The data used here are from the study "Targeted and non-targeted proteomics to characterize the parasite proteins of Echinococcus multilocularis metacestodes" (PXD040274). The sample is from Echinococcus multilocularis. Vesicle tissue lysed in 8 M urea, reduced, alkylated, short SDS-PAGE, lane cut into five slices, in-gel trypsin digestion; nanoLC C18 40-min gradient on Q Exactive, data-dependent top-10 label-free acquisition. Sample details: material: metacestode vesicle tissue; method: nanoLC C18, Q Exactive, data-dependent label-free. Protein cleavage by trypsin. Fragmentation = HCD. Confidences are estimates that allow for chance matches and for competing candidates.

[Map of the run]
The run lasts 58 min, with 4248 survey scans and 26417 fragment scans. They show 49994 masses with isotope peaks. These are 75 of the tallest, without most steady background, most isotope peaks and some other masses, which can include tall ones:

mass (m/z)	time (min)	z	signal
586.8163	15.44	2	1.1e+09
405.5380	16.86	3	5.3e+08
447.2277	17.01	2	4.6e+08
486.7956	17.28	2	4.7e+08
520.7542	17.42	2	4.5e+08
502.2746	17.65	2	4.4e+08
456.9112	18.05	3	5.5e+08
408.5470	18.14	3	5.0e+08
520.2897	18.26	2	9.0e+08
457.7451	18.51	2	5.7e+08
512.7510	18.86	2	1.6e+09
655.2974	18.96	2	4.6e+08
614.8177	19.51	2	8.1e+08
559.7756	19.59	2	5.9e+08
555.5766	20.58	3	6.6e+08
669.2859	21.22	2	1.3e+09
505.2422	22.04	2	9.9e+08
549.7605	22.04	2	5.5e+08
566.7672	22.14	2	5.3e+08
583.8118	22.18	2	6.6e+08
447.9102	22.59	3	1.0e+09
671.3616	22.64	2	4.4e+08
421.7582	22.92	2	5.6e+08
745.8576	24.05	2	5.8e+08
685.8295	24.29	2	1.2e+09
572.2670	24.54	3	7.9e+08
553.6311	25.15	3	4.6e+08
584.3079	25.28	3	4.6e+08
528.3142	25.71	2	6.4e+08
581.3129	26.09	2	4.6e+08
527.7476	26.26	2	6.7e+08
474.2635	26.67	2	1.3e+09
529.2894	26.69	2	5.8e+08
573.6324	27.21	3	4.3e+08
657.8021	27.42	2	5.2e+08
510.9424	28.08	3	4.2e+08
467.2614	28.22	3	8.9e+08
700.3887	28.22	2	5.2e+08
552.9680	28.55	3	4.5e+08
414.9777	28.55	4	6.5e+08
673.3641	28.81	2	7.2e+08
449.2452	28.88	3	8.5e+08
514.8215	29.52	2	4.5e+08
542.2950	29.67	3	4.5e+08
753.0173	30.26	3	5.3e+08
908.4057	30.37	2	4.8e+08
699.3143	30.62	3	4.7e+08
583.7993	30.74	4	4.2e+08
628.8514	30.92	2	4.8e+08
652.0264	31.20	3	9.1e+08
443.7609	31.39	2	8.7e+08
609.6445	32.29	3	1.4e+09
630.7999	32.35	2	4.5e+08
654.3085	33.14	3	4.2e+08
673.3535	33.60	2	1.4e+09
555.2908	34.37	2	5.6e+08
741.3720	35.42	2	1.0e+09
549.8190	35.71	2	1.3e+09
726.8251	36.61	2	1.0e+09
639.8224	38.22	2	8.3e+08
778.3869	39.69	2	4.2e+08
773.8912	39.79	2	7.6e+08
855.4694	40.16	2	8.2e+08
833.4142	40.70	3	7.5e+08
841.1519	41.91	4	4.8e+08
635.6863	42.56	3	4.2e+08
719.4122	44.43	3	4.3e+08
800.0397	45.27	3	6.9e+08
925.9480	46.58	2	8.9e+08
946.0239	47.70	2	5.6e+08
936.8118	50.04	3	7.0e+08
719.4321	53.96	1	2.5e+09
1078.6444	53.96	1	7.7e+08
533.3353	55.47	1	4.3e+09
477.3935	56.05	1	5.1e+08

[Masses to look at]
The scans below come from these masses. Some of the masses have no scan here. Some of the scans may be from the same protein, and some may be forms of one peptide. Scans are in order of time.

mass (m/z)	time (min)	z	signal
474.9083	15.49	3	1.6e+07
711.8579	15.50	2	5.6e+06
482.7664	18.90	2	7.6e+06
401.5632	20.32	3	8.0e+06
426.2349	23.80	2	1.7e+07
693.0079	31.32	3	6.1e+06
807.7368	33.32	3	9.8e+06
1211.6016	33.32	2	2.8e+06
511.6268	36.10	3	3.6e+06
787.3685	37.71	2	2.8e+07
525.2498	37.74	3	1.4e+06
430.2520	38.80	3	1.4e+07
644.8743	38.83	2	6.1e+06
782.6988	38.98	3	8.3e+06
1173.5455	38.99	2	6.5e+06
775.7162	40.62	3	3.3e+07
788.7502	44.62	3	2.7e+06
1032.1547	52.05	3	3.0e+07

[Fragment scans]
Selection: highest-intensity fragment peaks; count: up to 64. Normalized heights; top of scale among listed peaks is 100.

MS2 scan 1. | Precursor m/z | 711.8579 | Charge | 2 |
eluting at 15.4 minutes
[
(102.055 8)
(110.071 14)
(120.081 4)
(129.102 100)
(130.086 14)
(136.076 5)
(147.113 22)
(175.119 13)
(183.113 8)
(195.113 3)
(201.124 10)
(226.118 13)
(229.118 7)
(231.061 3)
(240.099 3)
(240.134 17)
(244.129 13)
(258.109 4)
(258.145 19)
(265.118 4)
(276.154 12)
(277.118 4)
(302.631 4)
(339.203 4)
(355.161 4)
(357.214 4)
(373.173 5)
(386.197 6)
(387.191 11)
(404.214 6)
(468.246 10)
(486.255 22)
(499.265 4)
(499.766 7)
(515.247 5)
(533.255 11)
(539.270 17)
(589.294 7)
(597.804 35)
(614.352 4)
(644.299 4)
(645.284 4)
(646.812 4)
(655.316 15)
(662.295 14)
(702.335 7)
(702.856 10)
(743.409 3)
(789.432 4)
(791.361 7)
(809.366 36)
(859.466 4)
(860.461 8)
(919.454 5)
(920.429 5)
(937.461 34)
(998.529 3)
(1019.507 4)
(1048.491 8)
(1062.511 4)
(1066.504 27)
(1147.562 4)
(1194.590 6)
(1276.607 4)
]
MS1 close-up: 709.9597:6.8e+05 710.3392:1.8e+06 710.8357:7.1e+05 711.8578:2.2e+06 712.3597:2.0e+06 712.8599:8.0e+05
Candidate: LDKEKFEEQEK (near certain, 99%)
Protein: Endoplasmin (EmuJ_001043900, A0A068YD70)
Assigned peaks:
* 147.11 = y1+
* 276.15 = y2+
* 404.21 = y3+
* 533.26 = y4+
* 662.30 = y5+
* 809.37 = y6+
* 937.46 = y7+
* 1066.50 = y8+
* 1194.59 = y9+
* 597.80 = y9++
* 655.32 = y10++
* 229.12 = b2+
* 357.21 = b3+
* 486.26 = b4+
* 614.35 = b5+
* 1019.51 = b8+
* 1147.56 = b9+
* 1276.61 = b10+
* 129.10 = y1-H2O+
* 130.09 = y1-NH3+
* 258.15 = y2-H2O+
* 387.19 = y3-NH3+
* 515.25 = y4-H2O+
* 791.36 = y6-H2O+
* 919.45 = y7-H2O+
* 920.43 = y7-NH3+
* 1048.49 = y8-H2O+
* 589.29 = y9-NH3++
* 339.20 = b3-H2O+
* 468.25 = b4-H2O+
* 743.41 = b6-H2O+
* 201.12 = a2+
* 702.86 = precursor-H2O++
* 240.10 = int EQ-H2O
* 244.13 = int DK
* 258.11 = int EQ
* 277.12 = int FE
* 355.16 = int DKE-H2O
* 373.17 = int DKE
* 102.06 = E immonium
* 120.08 = F immonium

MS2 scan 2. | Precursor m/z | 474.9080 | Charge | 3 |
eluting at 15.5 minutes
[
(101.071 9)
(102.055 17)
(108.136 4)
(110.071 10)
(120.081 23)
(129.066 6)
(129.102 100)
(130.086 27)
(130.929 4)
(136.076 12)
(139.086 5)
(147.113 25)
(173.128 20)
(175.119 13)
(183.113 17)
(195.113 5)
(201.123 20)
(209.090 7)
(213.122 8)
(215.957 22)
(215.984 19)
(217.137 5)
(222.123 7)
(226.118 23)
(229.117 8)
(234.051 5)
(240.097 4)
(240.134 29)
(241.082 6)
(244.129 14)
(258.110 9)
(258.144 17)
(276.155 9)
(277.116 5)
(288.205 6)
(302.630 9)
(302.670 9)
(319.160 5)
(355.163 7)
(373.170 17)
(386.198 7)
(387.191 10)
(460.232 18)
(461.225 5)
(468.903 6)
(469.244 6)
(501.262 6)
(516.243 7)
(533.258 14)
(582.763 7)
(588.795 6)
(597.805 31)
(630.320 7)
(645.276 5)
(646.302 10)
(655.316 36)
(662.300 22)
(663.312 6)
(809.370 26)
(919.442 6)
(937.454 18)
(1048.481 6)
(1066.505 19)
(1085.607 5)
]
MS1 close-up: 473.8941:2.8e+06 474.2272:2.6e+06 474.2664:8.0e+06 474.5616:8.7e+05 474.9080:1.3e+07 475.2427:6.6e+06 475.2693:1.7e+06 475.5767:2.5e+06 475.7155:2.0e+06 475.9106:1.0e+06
The same neutral mass as scan 1, in a different charge state and at about the same time. The peaks in common include that scan's y2+, y4+, y5+, y6+, y7+, y8+, y9++ and y10++.
Candidate: LDKEKFEEQEK (near certain, 99%)
Protein: Endoplasmin (EmuJ_001043900, A0A068YD70)
Assigned peaks:
* 147.11 = y1+
* 276.16 = y2+
* 533.26 = y4+
* 662.30 = y5+
* 809.37 = y6+
* 937.45 = y7+
* 1066.51 = y8+
* 597.81 = y9++
* 655.32 = y10++
* 229.12 = b2+
* 129.10 = y1-H2O+
* 130.09 = y1-NH3+
* 258.14 = y2-H2O+
* 386.20 = y3-H2O+
* 387.19 = y3-NH3+
* 645.28 = y5-NH3+
* 919.44 = y7-H2O+
* 460.23 = y7-H2O++
* 1048.48 = y8-H2O+
* 588.80 = y9-H2O++
* 201.12 = a2+
* 468.90 = precursor-H2O+++
* 240.10 = int EQ-H2O
* 244.13 = int DK
* 258.11 = int EQ
* 277.12 = int FE
* 355.16 = int DKE-H2O
* 373.17 = int DKE
* 101.07 = Q immonium
* 102.06 = E immonium
* 120.08 = F immonium

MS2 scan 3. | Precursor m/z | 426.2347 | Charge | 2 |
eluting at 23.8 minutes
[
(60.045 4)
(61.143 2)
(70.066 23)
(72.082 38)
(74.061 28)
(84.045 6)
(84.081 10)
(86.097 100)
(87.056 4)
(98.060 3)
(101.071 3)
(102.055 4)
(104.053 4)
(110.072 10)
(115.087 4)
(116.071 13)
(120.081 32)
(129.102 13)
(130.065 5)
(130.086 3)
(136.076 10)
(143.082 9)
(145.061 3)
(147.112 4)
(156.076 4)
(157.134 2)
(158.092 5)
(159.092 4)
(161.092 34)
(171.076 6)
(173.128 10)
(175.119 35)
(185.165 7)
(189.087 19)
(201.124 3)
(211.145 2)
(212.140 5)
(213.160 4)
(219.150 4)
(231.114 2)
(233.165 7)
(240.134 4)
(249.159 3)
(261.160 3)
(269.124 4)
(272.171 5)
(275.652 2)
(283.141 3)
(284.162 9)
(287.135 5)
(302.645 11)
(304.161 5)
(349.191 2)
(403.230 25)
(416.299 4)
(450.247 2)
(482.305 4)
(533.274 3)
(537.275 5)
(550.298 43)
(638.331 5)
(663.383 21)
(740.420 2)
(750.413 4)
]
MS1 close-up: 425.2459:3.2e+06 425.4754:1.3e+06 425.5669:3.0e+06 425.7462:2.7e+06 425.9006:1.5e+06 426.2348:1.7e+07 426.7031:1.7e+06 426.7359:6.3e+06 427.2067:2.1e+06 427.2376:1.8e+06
Candidate: TSLFVER (near certain, 99%)
Protein: Endoplasmin (EmuJ_001043900, A0A068YD70)
Assigned peaks:
* 175.12 = y1+
* 304.16 = y2+
* 403.23 = y3+
* 550.30 = y4+
* 275.65 = y4++
* 663.38 = y5+
* 750.41 = y6+
* 189.09 = b2+
* 158.09 = y1-NH3+
* 287.14 = y2-NH3+
* 533.27 = y4-NH3+
* 171.08 = b2-H2O+
* 284.16 = b3-H2O+
* 74.06 = a1+
* 161.09 = a2+
* 173.13 = int SL-CO
* 201.12 = int SL
* 233.17 = int LF-CO
* 261.16 = int LF
* 60.05 = S immonium
* 72.08 = V immonium
* 84.05 = E-H2O immonium
* 86.10 = L/I immonium
* 102.06 = E immonium
* 120.08 = F immonium

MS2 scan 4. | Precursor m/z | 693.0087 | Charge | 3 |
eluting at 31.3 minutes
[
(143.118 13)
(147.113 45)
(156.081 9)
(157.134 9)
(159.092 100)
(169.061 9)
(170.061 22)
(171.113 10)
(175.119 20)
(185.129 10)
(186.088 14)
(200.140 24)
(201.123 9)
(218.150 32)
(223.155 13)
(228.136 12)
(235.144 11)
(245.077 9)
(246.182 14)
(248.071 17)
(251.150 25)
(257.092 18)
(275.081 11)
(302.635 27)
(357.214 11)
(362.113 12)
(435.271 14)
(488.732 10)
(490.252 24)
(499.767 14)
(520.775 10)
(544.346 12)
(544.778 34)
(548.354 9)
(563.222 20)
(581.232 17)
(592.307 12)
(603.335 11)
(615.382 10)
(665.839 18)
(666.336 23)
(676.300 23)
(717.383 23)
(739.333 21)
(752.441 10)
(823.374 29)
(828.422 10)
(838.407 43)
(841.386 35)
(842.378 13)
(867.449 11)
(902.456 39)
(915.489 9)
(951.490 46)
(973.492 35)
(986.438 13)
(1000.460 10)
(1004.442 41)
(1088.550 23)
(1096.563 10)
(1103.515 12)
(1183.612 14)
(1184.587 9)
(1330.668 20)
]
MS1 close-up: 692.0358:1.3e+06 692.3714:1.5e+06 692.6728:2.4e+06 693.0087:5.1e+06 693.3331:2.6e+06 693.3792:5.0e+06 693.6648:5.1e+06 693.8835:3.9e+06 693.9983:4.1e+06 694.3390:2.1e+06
Candidate: EGQEHIFYVAGQNIDEVK with an M+1 precursor (near certain, 99%)
Protein: Endoplasmin (EmuJ_001043900, A0A068YD70)
Assigned peaks:
* 147.11 = y1+
* 246.18 = y2+
* 490.25 = y4+
* 603.34 = y5+
* 717.38 = y6+
* 902.46 = y8+
* 973.49 = y9+
* 581.23 = b5+
* 841.39 = b7+
* 1004.44 = b8+
* 1103.52 = b9+
* 357.21 = y3-H2O+
* 169.06 = b2-H2O+
* 563.22 = b5-H2O+
* 676.30 = b6-H2O+
* 823.37 = b7-H2O+
* 986.44 = b8-H2O+
* 228.14 = int VAG

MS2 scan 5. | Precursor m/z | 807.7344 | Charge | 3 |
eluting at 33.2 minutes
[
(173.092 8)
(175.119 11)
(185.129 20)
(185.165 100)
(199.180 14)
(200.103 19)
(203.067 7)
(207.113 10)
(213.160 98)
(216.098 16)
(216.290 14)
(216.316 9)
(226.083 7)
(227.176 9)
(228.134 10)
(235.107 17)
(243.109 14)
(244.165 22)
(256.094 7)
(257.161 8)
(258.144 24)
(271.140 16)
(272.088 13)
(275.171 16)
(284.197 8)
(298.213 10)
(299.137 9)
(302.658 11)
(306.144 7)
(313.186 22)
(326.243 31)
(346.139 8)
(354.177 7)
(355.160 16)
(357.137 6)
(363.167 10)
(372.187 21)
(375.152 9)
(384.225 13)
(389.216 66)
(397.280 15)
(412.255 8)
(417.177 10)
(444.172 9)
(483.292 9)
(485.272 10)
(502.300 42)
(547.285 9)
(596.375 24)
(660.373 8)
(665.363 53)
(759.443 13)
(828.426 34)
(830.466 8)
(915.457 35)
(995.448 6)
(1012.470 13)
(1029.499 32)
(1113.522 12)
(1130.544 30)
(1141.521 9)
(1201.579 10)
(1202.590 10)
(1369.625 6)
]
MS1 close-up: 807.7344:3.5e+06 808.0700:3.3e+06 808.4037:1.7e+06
Candidate: VILAQAYATSDSATNSYYLNQK (near certain, 99%)
Protein: Endoplasmin (EmuJ_001043900, A0A068YD70)
Assigned peaks:
* 275.17 = y2+
* 389.22 = y3+
* 502.30 = y4+
* 665.36 = y5+
* 828.43 = y6+
* 915.46 = y7+
* 1029.50 = y8+
* 1130.54 = y9+
* 1201.58 = y10+
* 213.16 = b2+
* 326.24 = b3+
* 397.28 = b4+
* 596.38 = b6+
* 759.44 = b7+
* 830.47 = b8+
* 257.16 = y2-H2O+
* 258.14 = y2-NH3+
* 372.19 = y3-NH3+
* 485.27 = y4-NH3+
* 1012.47 = y8-NH3+
* 1113.52 = y9-NH3+
* 1202.59 = b12-H2O+
* 185.17 = a2+
* 173.09 = int AT
* 185.13 = int LA
* 199.18 = int IL-CO
* 200.10 = int AQ
* 203.07 = int SD
* 207.11 = int AY-CO
* 216.10 = int TN
* 227.18 = int IL
* 228.13 = int LN
* 235.11 = int AY
* 243.11 = int NQ
* 271.14 = int AQA
* 298.21 = int ILA
* 306.14 = int AYA
* 313.19 = int LAQ
* 363.17 = int QAY
* 375.15 = int ATSD
* 384.23 = int LAQA

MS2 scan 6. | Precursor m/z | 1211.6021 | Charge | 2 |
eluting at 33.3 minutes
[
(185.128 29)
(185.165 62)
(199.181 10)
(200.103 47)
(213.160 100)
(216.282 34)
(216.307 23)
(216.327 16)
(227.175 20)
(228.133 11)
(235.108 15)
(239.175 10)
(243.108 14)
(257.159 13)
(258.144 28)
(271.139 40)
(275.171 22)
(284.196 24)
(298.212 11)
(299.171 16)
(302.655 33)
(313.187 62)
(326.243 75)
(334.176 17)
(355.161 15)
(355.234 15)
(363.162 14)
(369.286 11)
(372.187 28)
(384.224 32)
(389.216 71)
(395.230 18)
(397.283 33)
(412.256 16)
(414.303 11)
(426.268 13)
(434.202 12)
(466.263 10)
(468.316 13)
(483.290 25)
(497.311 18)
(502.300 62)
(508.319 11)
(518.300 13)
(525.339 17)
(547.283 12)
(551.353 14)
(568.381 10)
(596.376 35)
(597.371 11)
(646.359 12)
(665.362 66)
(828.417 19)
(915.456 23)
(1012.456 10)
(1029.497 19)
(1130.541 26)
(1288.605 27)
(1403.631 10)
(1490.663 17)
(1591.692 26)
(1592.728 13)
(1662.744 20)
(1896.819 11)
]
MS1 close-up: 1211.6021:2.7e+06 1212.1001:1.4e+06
Candidate: VILAQAYATSDSATNSYYLNQK with an M+1 precursor (near certain, 99%)
Protein: Endoplasmin (EmuJ_001043900, A0A068YD70)
Assigned peaks:
* 275.17 = y2+
* 389.22 = y3+
* 502.30 = y4+
* 665.36 = y5+
* 828.42 = y6+
* 915.46 = y7+
* 1029.50 = y8+
* 1130.54 = y9+
* 1288.61 = y11+
* 1403.63 = y12+
* 1490.66 = y13+
* 1591.69 = y14+
* 1662.74 = y15+
* 213.16 = b2+
* 326.24 = b3+
* 397.28 = b4+
* 525.34 = b5+
* 596.38 = b6+
* 257.16 = y2-H2O+
* 258.14 = y2-NH3+
* 372.19 = y3-NH3+
* 1012.46 = y8-NH3+
* 508.32 = b5-NH3+
* 185.17 = a2+
* 369.29 = a4+
* 568.38 = a6+
* 185.13 = int LA
* 199.18 = int IL-CO
* 200.10 = int AQ
* 227.18 = int IL
* 228.13 = int LN
* 235.11 = int AY
* 243.11 = int NQ
* 271.14 = int AQA
* 298.21 = int ILA
* 313.19 = int LAQ
* 384.22 = int LAQA
* 426.27 = int ILAQ
* 434.20 = int AQAY

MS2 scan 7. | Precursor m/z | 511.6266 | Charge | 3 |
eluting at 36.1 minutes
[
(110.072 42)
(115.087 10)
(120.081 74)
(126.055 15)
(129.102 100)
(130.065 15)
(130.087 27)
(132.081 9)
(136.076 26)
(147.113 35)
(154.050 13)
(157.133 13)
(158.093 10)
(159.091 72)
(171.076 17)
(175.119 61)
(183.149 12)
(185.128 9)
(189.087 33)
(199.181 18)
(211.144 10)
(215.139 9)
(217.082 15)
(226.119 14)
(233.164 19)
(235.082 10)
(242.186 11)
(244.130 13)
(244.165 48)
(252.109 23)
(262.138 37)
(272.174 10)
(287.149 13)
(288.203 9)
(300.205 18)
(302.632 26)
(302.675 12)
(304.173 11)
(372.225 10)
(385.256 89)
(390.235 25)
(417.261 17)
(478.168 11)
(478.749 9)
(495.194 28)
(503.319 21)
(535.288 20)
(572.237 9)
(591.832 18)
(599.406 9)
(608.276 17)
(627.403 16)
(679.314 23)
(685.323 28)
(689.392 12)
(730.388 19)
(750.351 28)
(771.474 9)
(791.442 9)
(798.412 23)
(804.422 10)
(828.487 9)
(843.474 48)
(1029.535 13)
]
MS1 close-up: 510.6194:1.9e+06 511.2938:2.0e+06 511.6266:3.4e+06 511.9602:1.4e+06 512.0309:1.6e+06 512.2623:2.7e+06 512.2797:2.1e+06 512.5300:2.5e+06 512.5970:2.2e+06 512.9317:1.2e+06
Candidate: LFRPLTDWLKDK with an M+1 precursor (near certain, 99%)
Protein: Endoplasmin (EmuJ_001043900, A0A068YD70)
Assigned peaks:
* 147.11 = y1+
* 262.14 = y2+
* 390.24 = y3+
* 503.32 = y4+
* 689.39 = y5+
* 804.42 = y6+
* 417.26 = b3+
* 627.40 = b5+
* 843.47 = b7+
* 1029.54 = b8+
* 129.10 = y1-H2O+
* 130.09 = y1-NH3+
* 244.13 = y2-H2O+
* 372.23 = y3-H2O+
* 233.16 = a2+
* 599.41 = a5+
* 120.08 = F immonium
* 159.09 = W immonium

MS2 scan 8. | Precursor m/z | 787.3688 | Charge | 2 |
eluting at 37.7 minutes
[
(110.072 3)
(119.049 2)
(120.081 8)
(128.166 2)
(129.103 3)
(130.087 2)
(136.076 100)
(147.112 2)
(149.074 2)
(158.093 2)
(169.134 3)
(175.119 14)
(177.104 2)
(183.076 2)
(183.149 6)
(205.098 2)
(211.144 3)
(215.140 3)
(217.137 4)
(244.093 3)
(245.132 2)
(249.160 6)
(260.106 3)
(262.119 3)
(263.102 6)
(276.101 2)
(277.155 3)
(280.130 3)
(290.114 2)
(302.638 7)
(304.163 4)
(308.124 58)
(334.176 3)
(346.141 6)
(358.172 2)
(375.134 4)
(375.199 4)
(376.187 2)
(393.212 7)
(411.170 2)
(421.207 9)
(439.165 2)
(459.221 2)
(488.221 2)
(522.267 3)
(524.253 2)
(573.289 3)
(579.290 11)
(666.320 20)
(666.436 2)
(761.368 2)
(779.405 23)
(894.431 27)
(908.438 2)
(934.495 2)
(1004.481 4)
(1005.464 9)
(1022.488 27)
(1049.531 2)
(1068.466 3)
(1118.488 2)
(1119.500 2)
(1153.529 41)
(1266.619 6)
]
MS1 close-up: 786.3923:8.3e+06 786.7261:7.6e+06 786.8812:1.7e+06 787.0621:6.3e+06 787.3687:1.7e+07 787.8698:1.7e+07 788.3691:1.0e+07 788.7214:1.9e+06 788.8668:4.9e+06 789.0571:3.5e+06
Candidate: SGYIMQDLSGFAER (near certain, 99%)
Protein: Endoplasmin (EmuJ_001043900, A0A068YD70)
Assigned peaks:
* 175.12 = y1+
* 304.16 = y2+
* 375.20 = y3+
* 522.27 = y4+
* 579.29 = y5+
* 666.32 = y6+
* 779.41 = y7+
* 894.43 = y8+
* 1022.49 = y9+
* 1153.53 = y10+
* 1266.62 = y11+
* 308.12 = b3+
* 421.21 = b4+
* 158.09 = y1-NH3+
* 358.17 = y3-NH3+
* 1004.48 = y9-H2O+
* 1005.46 = y9-NH3+
* 290.11 = b3-H2O+
* 280.13 = a3+
* 393.21 = a4+
* 177.10 = int GF-CO
* 205.10 = int GF
* 217.14 = int IM-CO
* 244.09 = int QD
* 245.13 = int IM
* 249.16 = int YI-CO
* 260.11 = int MQ
* 277.16 = int YI
* 334.18 = int GYI
* 375.13 = int MQD
* 488.22 = int IMQD
* 120.08 = F immonium
* 136.08 = Y immonium

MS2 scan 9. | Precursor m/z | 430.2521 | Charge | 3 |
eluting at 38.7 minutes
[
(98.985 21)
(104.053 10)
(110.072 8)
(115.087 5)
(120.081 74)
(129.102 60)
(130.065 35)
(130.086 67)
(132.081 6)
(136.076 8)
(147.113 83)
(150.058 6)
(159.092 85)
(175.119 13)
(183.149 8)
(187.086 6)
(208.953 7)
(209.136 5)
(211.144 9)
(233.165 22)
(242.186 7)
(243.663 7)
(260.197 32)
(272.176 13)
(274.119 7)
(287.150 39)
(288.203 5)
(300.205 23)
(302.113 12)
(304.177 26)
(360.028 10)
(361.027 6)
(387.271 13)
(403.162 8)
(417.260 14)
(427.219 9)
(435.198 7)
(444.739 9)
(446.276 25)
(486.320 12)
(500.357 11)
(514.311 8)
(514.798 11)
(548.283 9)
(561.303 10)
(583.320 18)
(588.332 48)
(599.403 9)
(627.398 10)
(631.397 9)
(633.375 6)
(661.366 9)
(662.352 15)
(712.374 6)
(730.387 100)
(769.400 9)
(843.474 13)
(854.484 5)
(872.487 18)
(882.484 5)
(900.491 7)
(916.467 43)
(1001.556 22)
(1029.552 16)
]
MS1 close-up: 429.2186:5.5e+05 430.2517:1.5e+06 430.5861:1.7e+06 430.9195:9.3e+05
Candidate: LFRPLTDWLK (near certain, 99%)
Protein: Endoplasmin (EmuJ_001043900, A0A068YD70)
Assigned peaks:
* 147.11 = y1+
* 260.20 = y2+
* 446.28 = y3+
* 561.30 = y4+
* 662.35 = y5+
* 872.49 = y7+
* 514.80 = y8++
* 588.33 = y9++
* 417.26 = b3+
* 209.14 = b3++
* 514.31 = b4+
* 627.40 = b5+
* 843.47 = b7+
* 1029.55 = b8+
* 129.10 = y1-H2O+
* 130.09 = y1-NH3+
* 242.19 = y2-H2O+
* 854.48 = y7-H2O+
* 233.17 = a2+
* 486.32 = a4+
* 599.40 = a5+
* 1001.56 = a8+
* 183.15 = int PL-CO
* 211.14 = int PL
* 274.12 = int DW-CO
* 302.11 = int DW
* 304.18 = int FR
* 403.16 = int TDW
* 427.22 = int PLTD
* 120.08 = F immonium
* 159.09 = W immonium

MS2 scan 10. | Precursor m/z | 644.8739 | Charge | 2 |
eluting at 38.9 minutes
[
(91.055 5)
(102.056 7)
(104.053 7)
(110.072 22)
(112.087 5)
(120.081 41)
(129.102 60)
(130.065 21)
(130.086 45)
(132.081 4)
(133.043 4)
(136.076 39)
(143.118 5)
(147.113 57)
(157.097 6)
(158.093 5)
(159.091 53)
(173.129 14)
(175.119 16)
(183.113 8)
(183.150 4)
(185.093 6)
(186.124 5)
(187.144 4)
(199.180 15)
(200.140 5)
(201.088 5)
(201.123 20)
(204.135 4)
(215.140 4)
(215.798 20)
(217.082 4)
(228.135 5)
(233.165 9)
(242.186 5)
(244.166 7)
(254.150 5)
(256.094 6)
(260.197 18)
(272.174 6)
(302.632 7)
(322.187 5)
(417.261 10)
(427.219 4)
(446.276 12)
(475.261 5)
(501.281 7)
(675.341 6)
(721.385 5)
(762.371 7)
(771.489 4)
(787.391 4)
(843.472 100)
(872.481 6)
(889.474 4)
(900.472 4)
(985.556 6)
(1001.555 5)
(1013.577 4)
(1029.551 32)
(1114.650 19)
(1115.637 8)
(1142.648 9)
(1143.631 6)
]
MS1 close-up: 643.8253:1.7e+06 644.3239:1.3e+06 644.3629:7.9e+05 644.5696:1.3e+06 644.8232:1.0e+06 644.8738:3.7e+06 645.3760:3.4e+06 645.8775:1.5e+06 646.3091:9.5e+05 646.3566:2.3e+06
The same neutral mass as scan 9, at another charge and at about the same time. Shared peaks include scan 9's b3+, b7+, b8+, y1+, y2+, y3+ and y7+.
Candidate: LFRPLTDWLK (very likely, 90%)
Protein: Endoplasmin (EmuJ_001043900, A0A068YD70)
Assigned peaks:
* 147.11 = y1+
* 260.20 = y2+
* 446.28 = y3+
* 872.48 = y7+
* 417.26 = b3+
* 843.47 = b7+
* 1029.55 = b8+
* 129.10 = y1-H2O+
* 130.09 = y1-NH3+
* 242.19 = y2-H2O+
* 233.17 = a2+
* 1001.56 = a8+
* 187.14 = int LT-CO
* 215.14 = int LT
* 217.08 = int TD
* 427.22 = int PLTD
* 112.09 = R-NH3 immonium
* 120.08 = F immonium
* 159.09 = W immonium

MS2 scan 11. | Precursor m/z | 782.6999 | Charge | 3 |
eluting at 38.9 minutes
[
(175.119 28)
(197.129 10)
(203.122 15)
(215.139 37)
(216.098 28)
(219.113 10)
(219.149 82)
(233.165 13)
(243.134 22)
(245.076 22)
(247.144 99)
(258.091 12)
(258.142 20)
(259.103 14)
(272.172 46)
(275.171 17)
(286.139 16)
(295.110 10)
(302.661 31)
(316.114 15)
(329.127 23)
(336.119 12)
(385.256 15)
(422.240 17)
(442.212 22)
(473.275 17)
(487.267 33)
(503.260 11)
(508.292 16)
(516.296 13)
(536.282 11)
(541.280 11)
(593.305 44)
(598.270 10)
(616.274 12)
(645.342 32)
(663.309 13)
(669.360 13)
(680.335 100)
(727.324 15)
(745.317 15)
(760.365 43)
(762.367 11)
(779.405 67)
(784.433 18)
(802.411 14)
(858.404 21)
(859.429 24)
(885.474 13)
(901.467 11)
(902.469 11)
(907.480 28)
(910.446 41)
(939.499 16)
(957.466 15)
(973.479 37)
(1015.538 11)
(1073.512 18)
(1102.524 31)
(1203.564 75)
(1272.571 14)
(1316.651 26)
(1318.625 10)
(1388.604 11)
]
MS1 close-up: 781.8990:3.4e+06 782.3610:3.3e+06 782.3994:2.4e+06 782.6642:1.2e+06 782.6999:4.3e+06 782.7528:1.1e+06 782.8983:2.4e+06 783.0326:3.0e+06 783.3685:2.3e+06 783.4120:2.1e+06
Candidate: LESSPC[+57.0215]ALVADEYMVSGNFQK with an M+1 precursor (near certain, 99%)
Protein: Endoplasmin (EmuJ_001043900, A0A068YD70)
Assigned peaks:
* 275.17 = y2+
* 422.24 = y3+
* 536.28 = y4+
* 593.31 = y5+
* 680.34 = y6+
* 779.41 = y7+
* 910.45 = y8+
* 1073.51 = y9+
* 1388.60 = y12+
* 243.13 = b2+
* 745.32 = b7+
* 858.40 = b8+
* 957.47 = b9+
* 1272.57 = b12+
* 258.14 = y2-NH3+
* 663.31 = y6-NH3+
* 215.14 = a2+
* 259.10 = int SGN
* 286.14 = int VAD
* 316.11 = int ADE
* 329.13 = int PC[+57.0215]A
* 442.21 = int PC[+57.0215]AL
* 541.28 = int PC[+57.0215]ALV

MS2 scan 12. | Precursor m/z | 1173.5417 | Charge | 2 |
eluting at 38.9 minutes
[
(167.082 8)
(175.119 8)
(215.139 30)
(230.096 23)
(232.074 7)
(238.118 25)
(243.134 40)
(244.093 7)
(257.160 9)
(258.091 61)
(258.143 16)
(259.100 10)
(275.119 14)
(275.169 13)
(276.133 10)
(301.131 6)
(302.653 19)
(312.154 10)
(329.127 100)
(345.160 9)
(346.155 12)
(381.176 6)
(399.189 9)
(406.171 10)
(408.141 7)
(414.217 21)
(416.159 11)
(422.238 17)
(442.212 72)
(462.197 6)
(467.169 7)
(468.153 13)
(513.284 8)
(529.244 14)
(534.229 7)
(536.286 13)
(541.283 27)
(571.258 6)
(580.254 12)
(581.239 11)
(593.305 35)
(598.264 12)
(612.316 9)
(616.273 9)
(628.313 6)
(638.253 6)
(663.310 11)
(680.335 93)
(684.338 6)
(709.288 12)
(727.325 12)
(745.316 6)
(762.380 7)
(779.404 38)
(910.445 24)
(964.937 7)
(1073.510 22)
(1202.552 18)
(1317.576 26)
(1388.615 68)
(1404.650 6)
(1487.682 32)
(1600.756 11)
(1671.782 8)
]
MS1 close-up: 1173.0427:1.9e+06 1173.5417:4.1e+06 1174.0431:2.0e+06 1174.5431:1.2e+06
Candidate: LESSPC[+57.0215]ALVADEYMVSGNFQK with an M+1 precursor (near certain, 99%)
Protein: Endoplasmin (EmuJ_001043900, A0A068YD70)
Assigned peaks:
* 275.17 = y2+
* 422.24 = y3+
* 536.29 = y4+
* 593.31 = y5+
* 680.34 = y6+
* 779.40 = y7+
* 910.45 = y8+
* 1073.51 = y9+
* 1202.55 = y10+
* 1317.58 = y11+
* 1388.62 = y12+
* 1487.68 = y13+
* 1600.76 = y14+
* 964.94 = y17++
* 243.13 = b2+
* 745.32 = b7+
* 257.16 = y2-H2O+
* 258.14 = y2-NH3+
* 663.31 = y6-NH3+
* 762.38 = y7-NH3+
* 312.15 = b3-H2O+
* 399.19 = b4-H2O+
* 215.14 = a2+
* 230.10 = int PC[+57.0215]-CO
* 232.07 = int C[+57.0215]A
* 258.09 = int PC[+57.0215]
* 276.13 = int FQ
* 329.13 = int PC[+57.0215]A
* 345.16 = int C[+57.0215]AL
* 406.17 = int SGNF
* 408.14 = int DEY
* 416.16 = int SPC[+57.0215]A
* 442.21 = int PC[+57.0215]AL
* 541.28 = int PC[+57.0215]ALV
* 612.32 = int PC[+57.0215]ALVA

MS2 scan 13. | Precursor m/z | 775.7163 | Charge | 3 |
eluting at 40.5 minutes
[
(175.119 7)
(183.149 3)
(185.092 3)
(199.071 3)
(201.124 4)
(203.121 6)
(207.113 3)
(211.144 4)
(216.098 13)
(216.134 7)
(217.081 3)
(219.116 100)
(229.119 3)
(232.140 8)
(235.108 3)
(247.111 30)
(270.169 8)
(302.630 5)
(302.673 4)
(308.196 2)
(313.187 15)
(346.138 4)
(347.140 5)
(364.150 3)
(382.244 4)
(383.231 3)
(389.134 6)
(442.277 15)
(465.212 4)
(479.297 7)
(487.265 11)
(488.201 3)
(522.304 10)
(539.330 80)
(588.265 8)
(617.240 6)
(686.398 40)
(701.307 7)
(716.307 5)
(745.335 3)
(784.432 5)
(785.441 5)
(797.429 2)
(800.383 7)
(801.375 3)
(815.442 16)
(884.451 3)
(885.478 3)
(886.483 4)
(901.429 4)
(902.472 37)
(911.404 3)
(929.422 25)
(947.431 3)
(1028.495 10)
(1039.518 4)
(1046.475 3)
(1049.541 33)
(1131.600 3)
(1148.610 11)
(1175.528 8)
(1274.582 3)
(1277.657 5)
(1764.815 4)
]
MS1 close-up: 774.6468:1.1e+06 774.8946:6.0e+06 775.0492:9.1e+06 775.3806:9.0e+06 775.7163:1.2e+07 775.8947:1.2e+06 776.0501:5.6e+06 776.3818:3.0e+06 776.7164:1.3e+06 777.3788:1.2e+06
Candidate: no confident match

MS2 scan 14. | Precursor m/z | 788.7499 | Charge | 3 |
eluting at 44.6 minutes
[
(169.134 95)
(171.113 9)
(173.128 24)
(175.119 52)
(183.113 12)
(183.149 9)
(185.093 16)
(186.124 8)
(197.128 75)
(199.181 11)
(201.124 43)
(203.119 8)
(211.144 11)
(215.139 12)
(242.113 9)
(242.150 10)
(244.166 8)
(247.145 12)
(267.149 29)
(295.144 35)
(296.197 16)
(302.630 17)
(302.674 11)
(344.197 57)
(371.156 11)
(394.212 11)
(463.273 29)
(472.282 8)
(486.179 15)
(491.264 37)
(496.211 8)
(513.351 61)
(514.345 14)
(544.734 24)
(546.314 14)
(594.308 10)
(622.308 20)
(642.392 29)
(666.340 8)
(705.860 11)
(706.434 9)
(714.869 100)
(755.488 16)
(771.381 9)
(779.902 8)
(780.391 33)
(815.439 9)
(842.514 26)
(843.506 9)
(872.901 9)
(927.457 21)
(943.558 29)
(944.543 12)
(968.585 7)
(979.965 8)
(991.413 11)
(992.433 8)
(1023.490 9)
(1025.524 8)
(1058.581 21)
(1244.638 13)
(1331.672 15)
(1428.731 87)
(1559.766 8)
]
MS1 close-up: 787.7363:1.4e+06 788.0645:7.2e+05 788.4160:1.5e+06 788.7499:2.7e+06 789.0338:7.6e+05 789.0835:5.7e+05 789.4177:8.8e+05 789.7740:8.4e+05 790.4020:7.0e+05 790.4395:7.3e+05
Candidate: LSIPVFFMPSGEDTSIEPIKR with an M+1 precursor (near certain, 99%)
Protein: Carboxymethylenebutenolidase homolog (EmuJ_000517350, A0A068XZM5)
Assigned peaks:
* 175.12 = y1+
* 513.35 = y4+
* 642.39 = y5+
* 755.49 = y6+
* 842.51 = y7+
* 943.56 = y8+
* 472.28 = y8++
* 1058.58 = y9+
* 594.31 = y10++
* 1244.64 = y11+
* 1331.67 = y12+
* 666.34 = y12++
* 1428.73 = y13+
* 714.87 = y13++
* 1559.77 = y14+
* 780.39 = y14++
* 927.46 = y16++
* 1025.52 = y18++
* 201.12 = b2+
* 463.27 = y8-H2O++
* 705.86 = y13-H2O++
* 771.38 = y14-H2O++
* 183.11 = b2-H2O+
* 296.20 = b3-H2O+
* 173.13 = a2+
* 169.13 = int PV-CO
* 183.15 = int IP-CO
* 185.09 = int PS
* 197.13 = int PV
* 211.14 = int IP
* 242.11 = int PSG
* 247.15 = int VF
* 267.15 = int FF-CO
* 295.14 = int FF
* 344.20 = int PVF
* 371.16 = int PSGE
* 394.21 = int VFF
* 486.18 = int PSGED
* 491.26 = int PVFF
* 622.31 = int PVFFM

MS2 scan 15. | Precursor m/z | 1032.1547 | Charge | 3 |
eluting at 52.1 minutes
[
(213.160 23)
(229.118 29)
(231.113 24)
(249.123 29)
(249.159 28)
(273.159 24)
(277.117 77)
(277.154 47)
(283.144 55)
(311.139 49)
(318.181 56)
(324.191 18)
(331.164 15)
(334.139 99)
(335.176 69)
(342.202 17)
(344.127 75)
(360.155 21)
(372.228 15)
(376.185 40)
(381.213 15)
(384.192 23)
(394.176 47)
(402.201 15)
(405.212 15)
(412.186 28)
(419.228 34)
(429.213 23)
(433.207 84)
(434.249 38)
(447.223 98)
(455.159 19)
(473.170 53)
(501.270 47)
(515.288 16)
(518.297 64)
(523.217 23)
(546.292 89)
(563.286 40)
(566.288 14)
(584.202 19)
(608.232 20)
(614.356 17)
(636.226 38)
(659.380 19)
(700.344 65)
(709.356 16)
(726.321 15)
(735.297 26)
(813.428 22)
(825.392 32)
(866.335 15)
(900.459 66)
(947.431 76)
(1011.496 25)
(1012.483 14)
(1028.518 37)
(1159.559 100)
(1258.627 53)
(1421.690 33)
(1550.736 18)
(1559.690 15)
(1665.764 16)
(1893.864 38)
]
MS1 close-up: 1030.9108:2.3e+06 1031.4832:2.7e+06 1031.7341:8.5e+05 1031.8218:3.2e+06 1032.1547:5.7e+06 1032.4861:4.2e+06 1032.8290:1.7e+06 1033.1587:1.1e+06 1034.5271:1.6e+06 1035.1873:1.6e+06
Candidate: LGFEVIYFTEPMDEYVMQSLHEVMGK with an M+2 precursor (near certain, 99%)
Protein: Endoplasmin (EmuJ_001043900, A0A068YD70)
Assigned peaks:
* 335.18 = y3+
* 563.29 = y5+
* 700.34 = y6+
* 813.43 = y7+
* 900.46 = y8+
* 1028.52 = y9+
* 1159.56 = y10+
* 1258.63 = y11+
* 1421.69 = y12+
* 1550.74 = y13+
* 1665.76 = y14+
* 1893.86 = y16+
* 947.43 = y16++
* 318.18 = b3+
* 447.22 = b4+
* 546.29 = b5+
* 659.38 = b6+
* 1011.50 = y9-NH3+
* 429.21 = b4-H2O+
* 419.23 = a4+
* 518.30 = a5+
* 213.16 = int VI
* 229.12 = int EV
* 231.11 = int FT-H2O
* 249.12 = int FT
* 249.16 = int IY-CO
* 277.12 = int FE
* 277.15 = int IY
* 283.14 = int YF-CO
* 311.14 = int YF
* 324.19 = int EVI-H2O
* 334.14 = int GFE
* 342.20 = int EVI
* 344.13 = int PMD
* 376.19 = int FEV
* 394.18 = int YFT-H2O
* 412.19 = int YFT
* 433.21 = int GFEV
* 473.17 = int EPMD
* 735.30 = int PMDEYV

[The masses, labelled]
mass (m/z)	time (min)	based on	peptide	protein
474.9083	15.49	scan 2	LDKEKFEEQEK	Endoplasmin (A0A068YD70)
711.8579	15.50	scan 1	LDKEKFEEQEK	Endoplasmin (A0A068YD70)
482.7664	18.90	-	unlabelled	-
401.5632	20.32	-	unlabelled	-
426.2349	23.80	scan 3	TSLFVER	Endoplasmin (A0A068YD70)
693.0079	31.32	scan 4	EGQEHIFYVAGQNIDEVK with an M+1 precursor	Endoplasmin (A0A068YD70)
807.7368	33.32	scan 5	VILAQAYATSDSATNSYYLNQK	Endoplasmin (A0A068YD70)
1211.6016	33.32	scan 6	VILAQAYATSDSATNSYYLNQK with an M+1 precursor	Endoplasmin (A0A068YD70)
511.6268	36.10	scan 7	LFRPLTDWLKDK with an M+1 precursor	Endoplasmin (A0A068YD70)
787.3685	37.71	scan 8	SGYIMQDLSGFAER	Endoplasmin (A0A068YD70)
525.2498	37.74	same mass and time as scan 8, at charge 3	SGYIMQDLSGFAER	Endoplasmin (A0A068YD70)
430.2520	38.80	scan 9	LFRPLTDWLK	Endoplasmin (A0A068YD70)
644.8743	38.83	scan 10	LFRPLTDWLK	Endoplasmin (A0A068YD70)
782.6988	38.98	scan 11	LESSPC[+57.0215]ALVADEYMVSGNFQK with an M+1 precursor	Endoplasmin (A0A068YD70)
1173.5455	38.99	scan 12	LESSPC[+57.0215]ALVADEYMVSGNFQK with an M+1 precursor	Endoplasmin (A0A068YD70)
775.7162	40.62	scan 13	unlabelled	-
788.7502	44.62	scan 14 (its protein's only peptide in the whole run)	LSIPVFFMPSGEDTSIEPIKR with an M+1 precursor	Carboxymethylenebutenolidase homolog (A0A068XZM5) (rests on one peptide)
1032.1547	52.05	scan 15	LGFEVIYFTEPMDEYVMQSLHEVMGK with an M+2 precursor	Endoplasmin (A0A068YD70)

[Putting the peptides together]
- Scans 1, 2, 3, 4, 5, 6, 7, 8, 9, 10, 11, 12 and 15: 9 peptides of Endoplasmin (EmuJ_001043900, A0A068YD70). These scans cover residues 506-530, 534-559, 573-595, 610-652 and 695-708 of its 752 residues.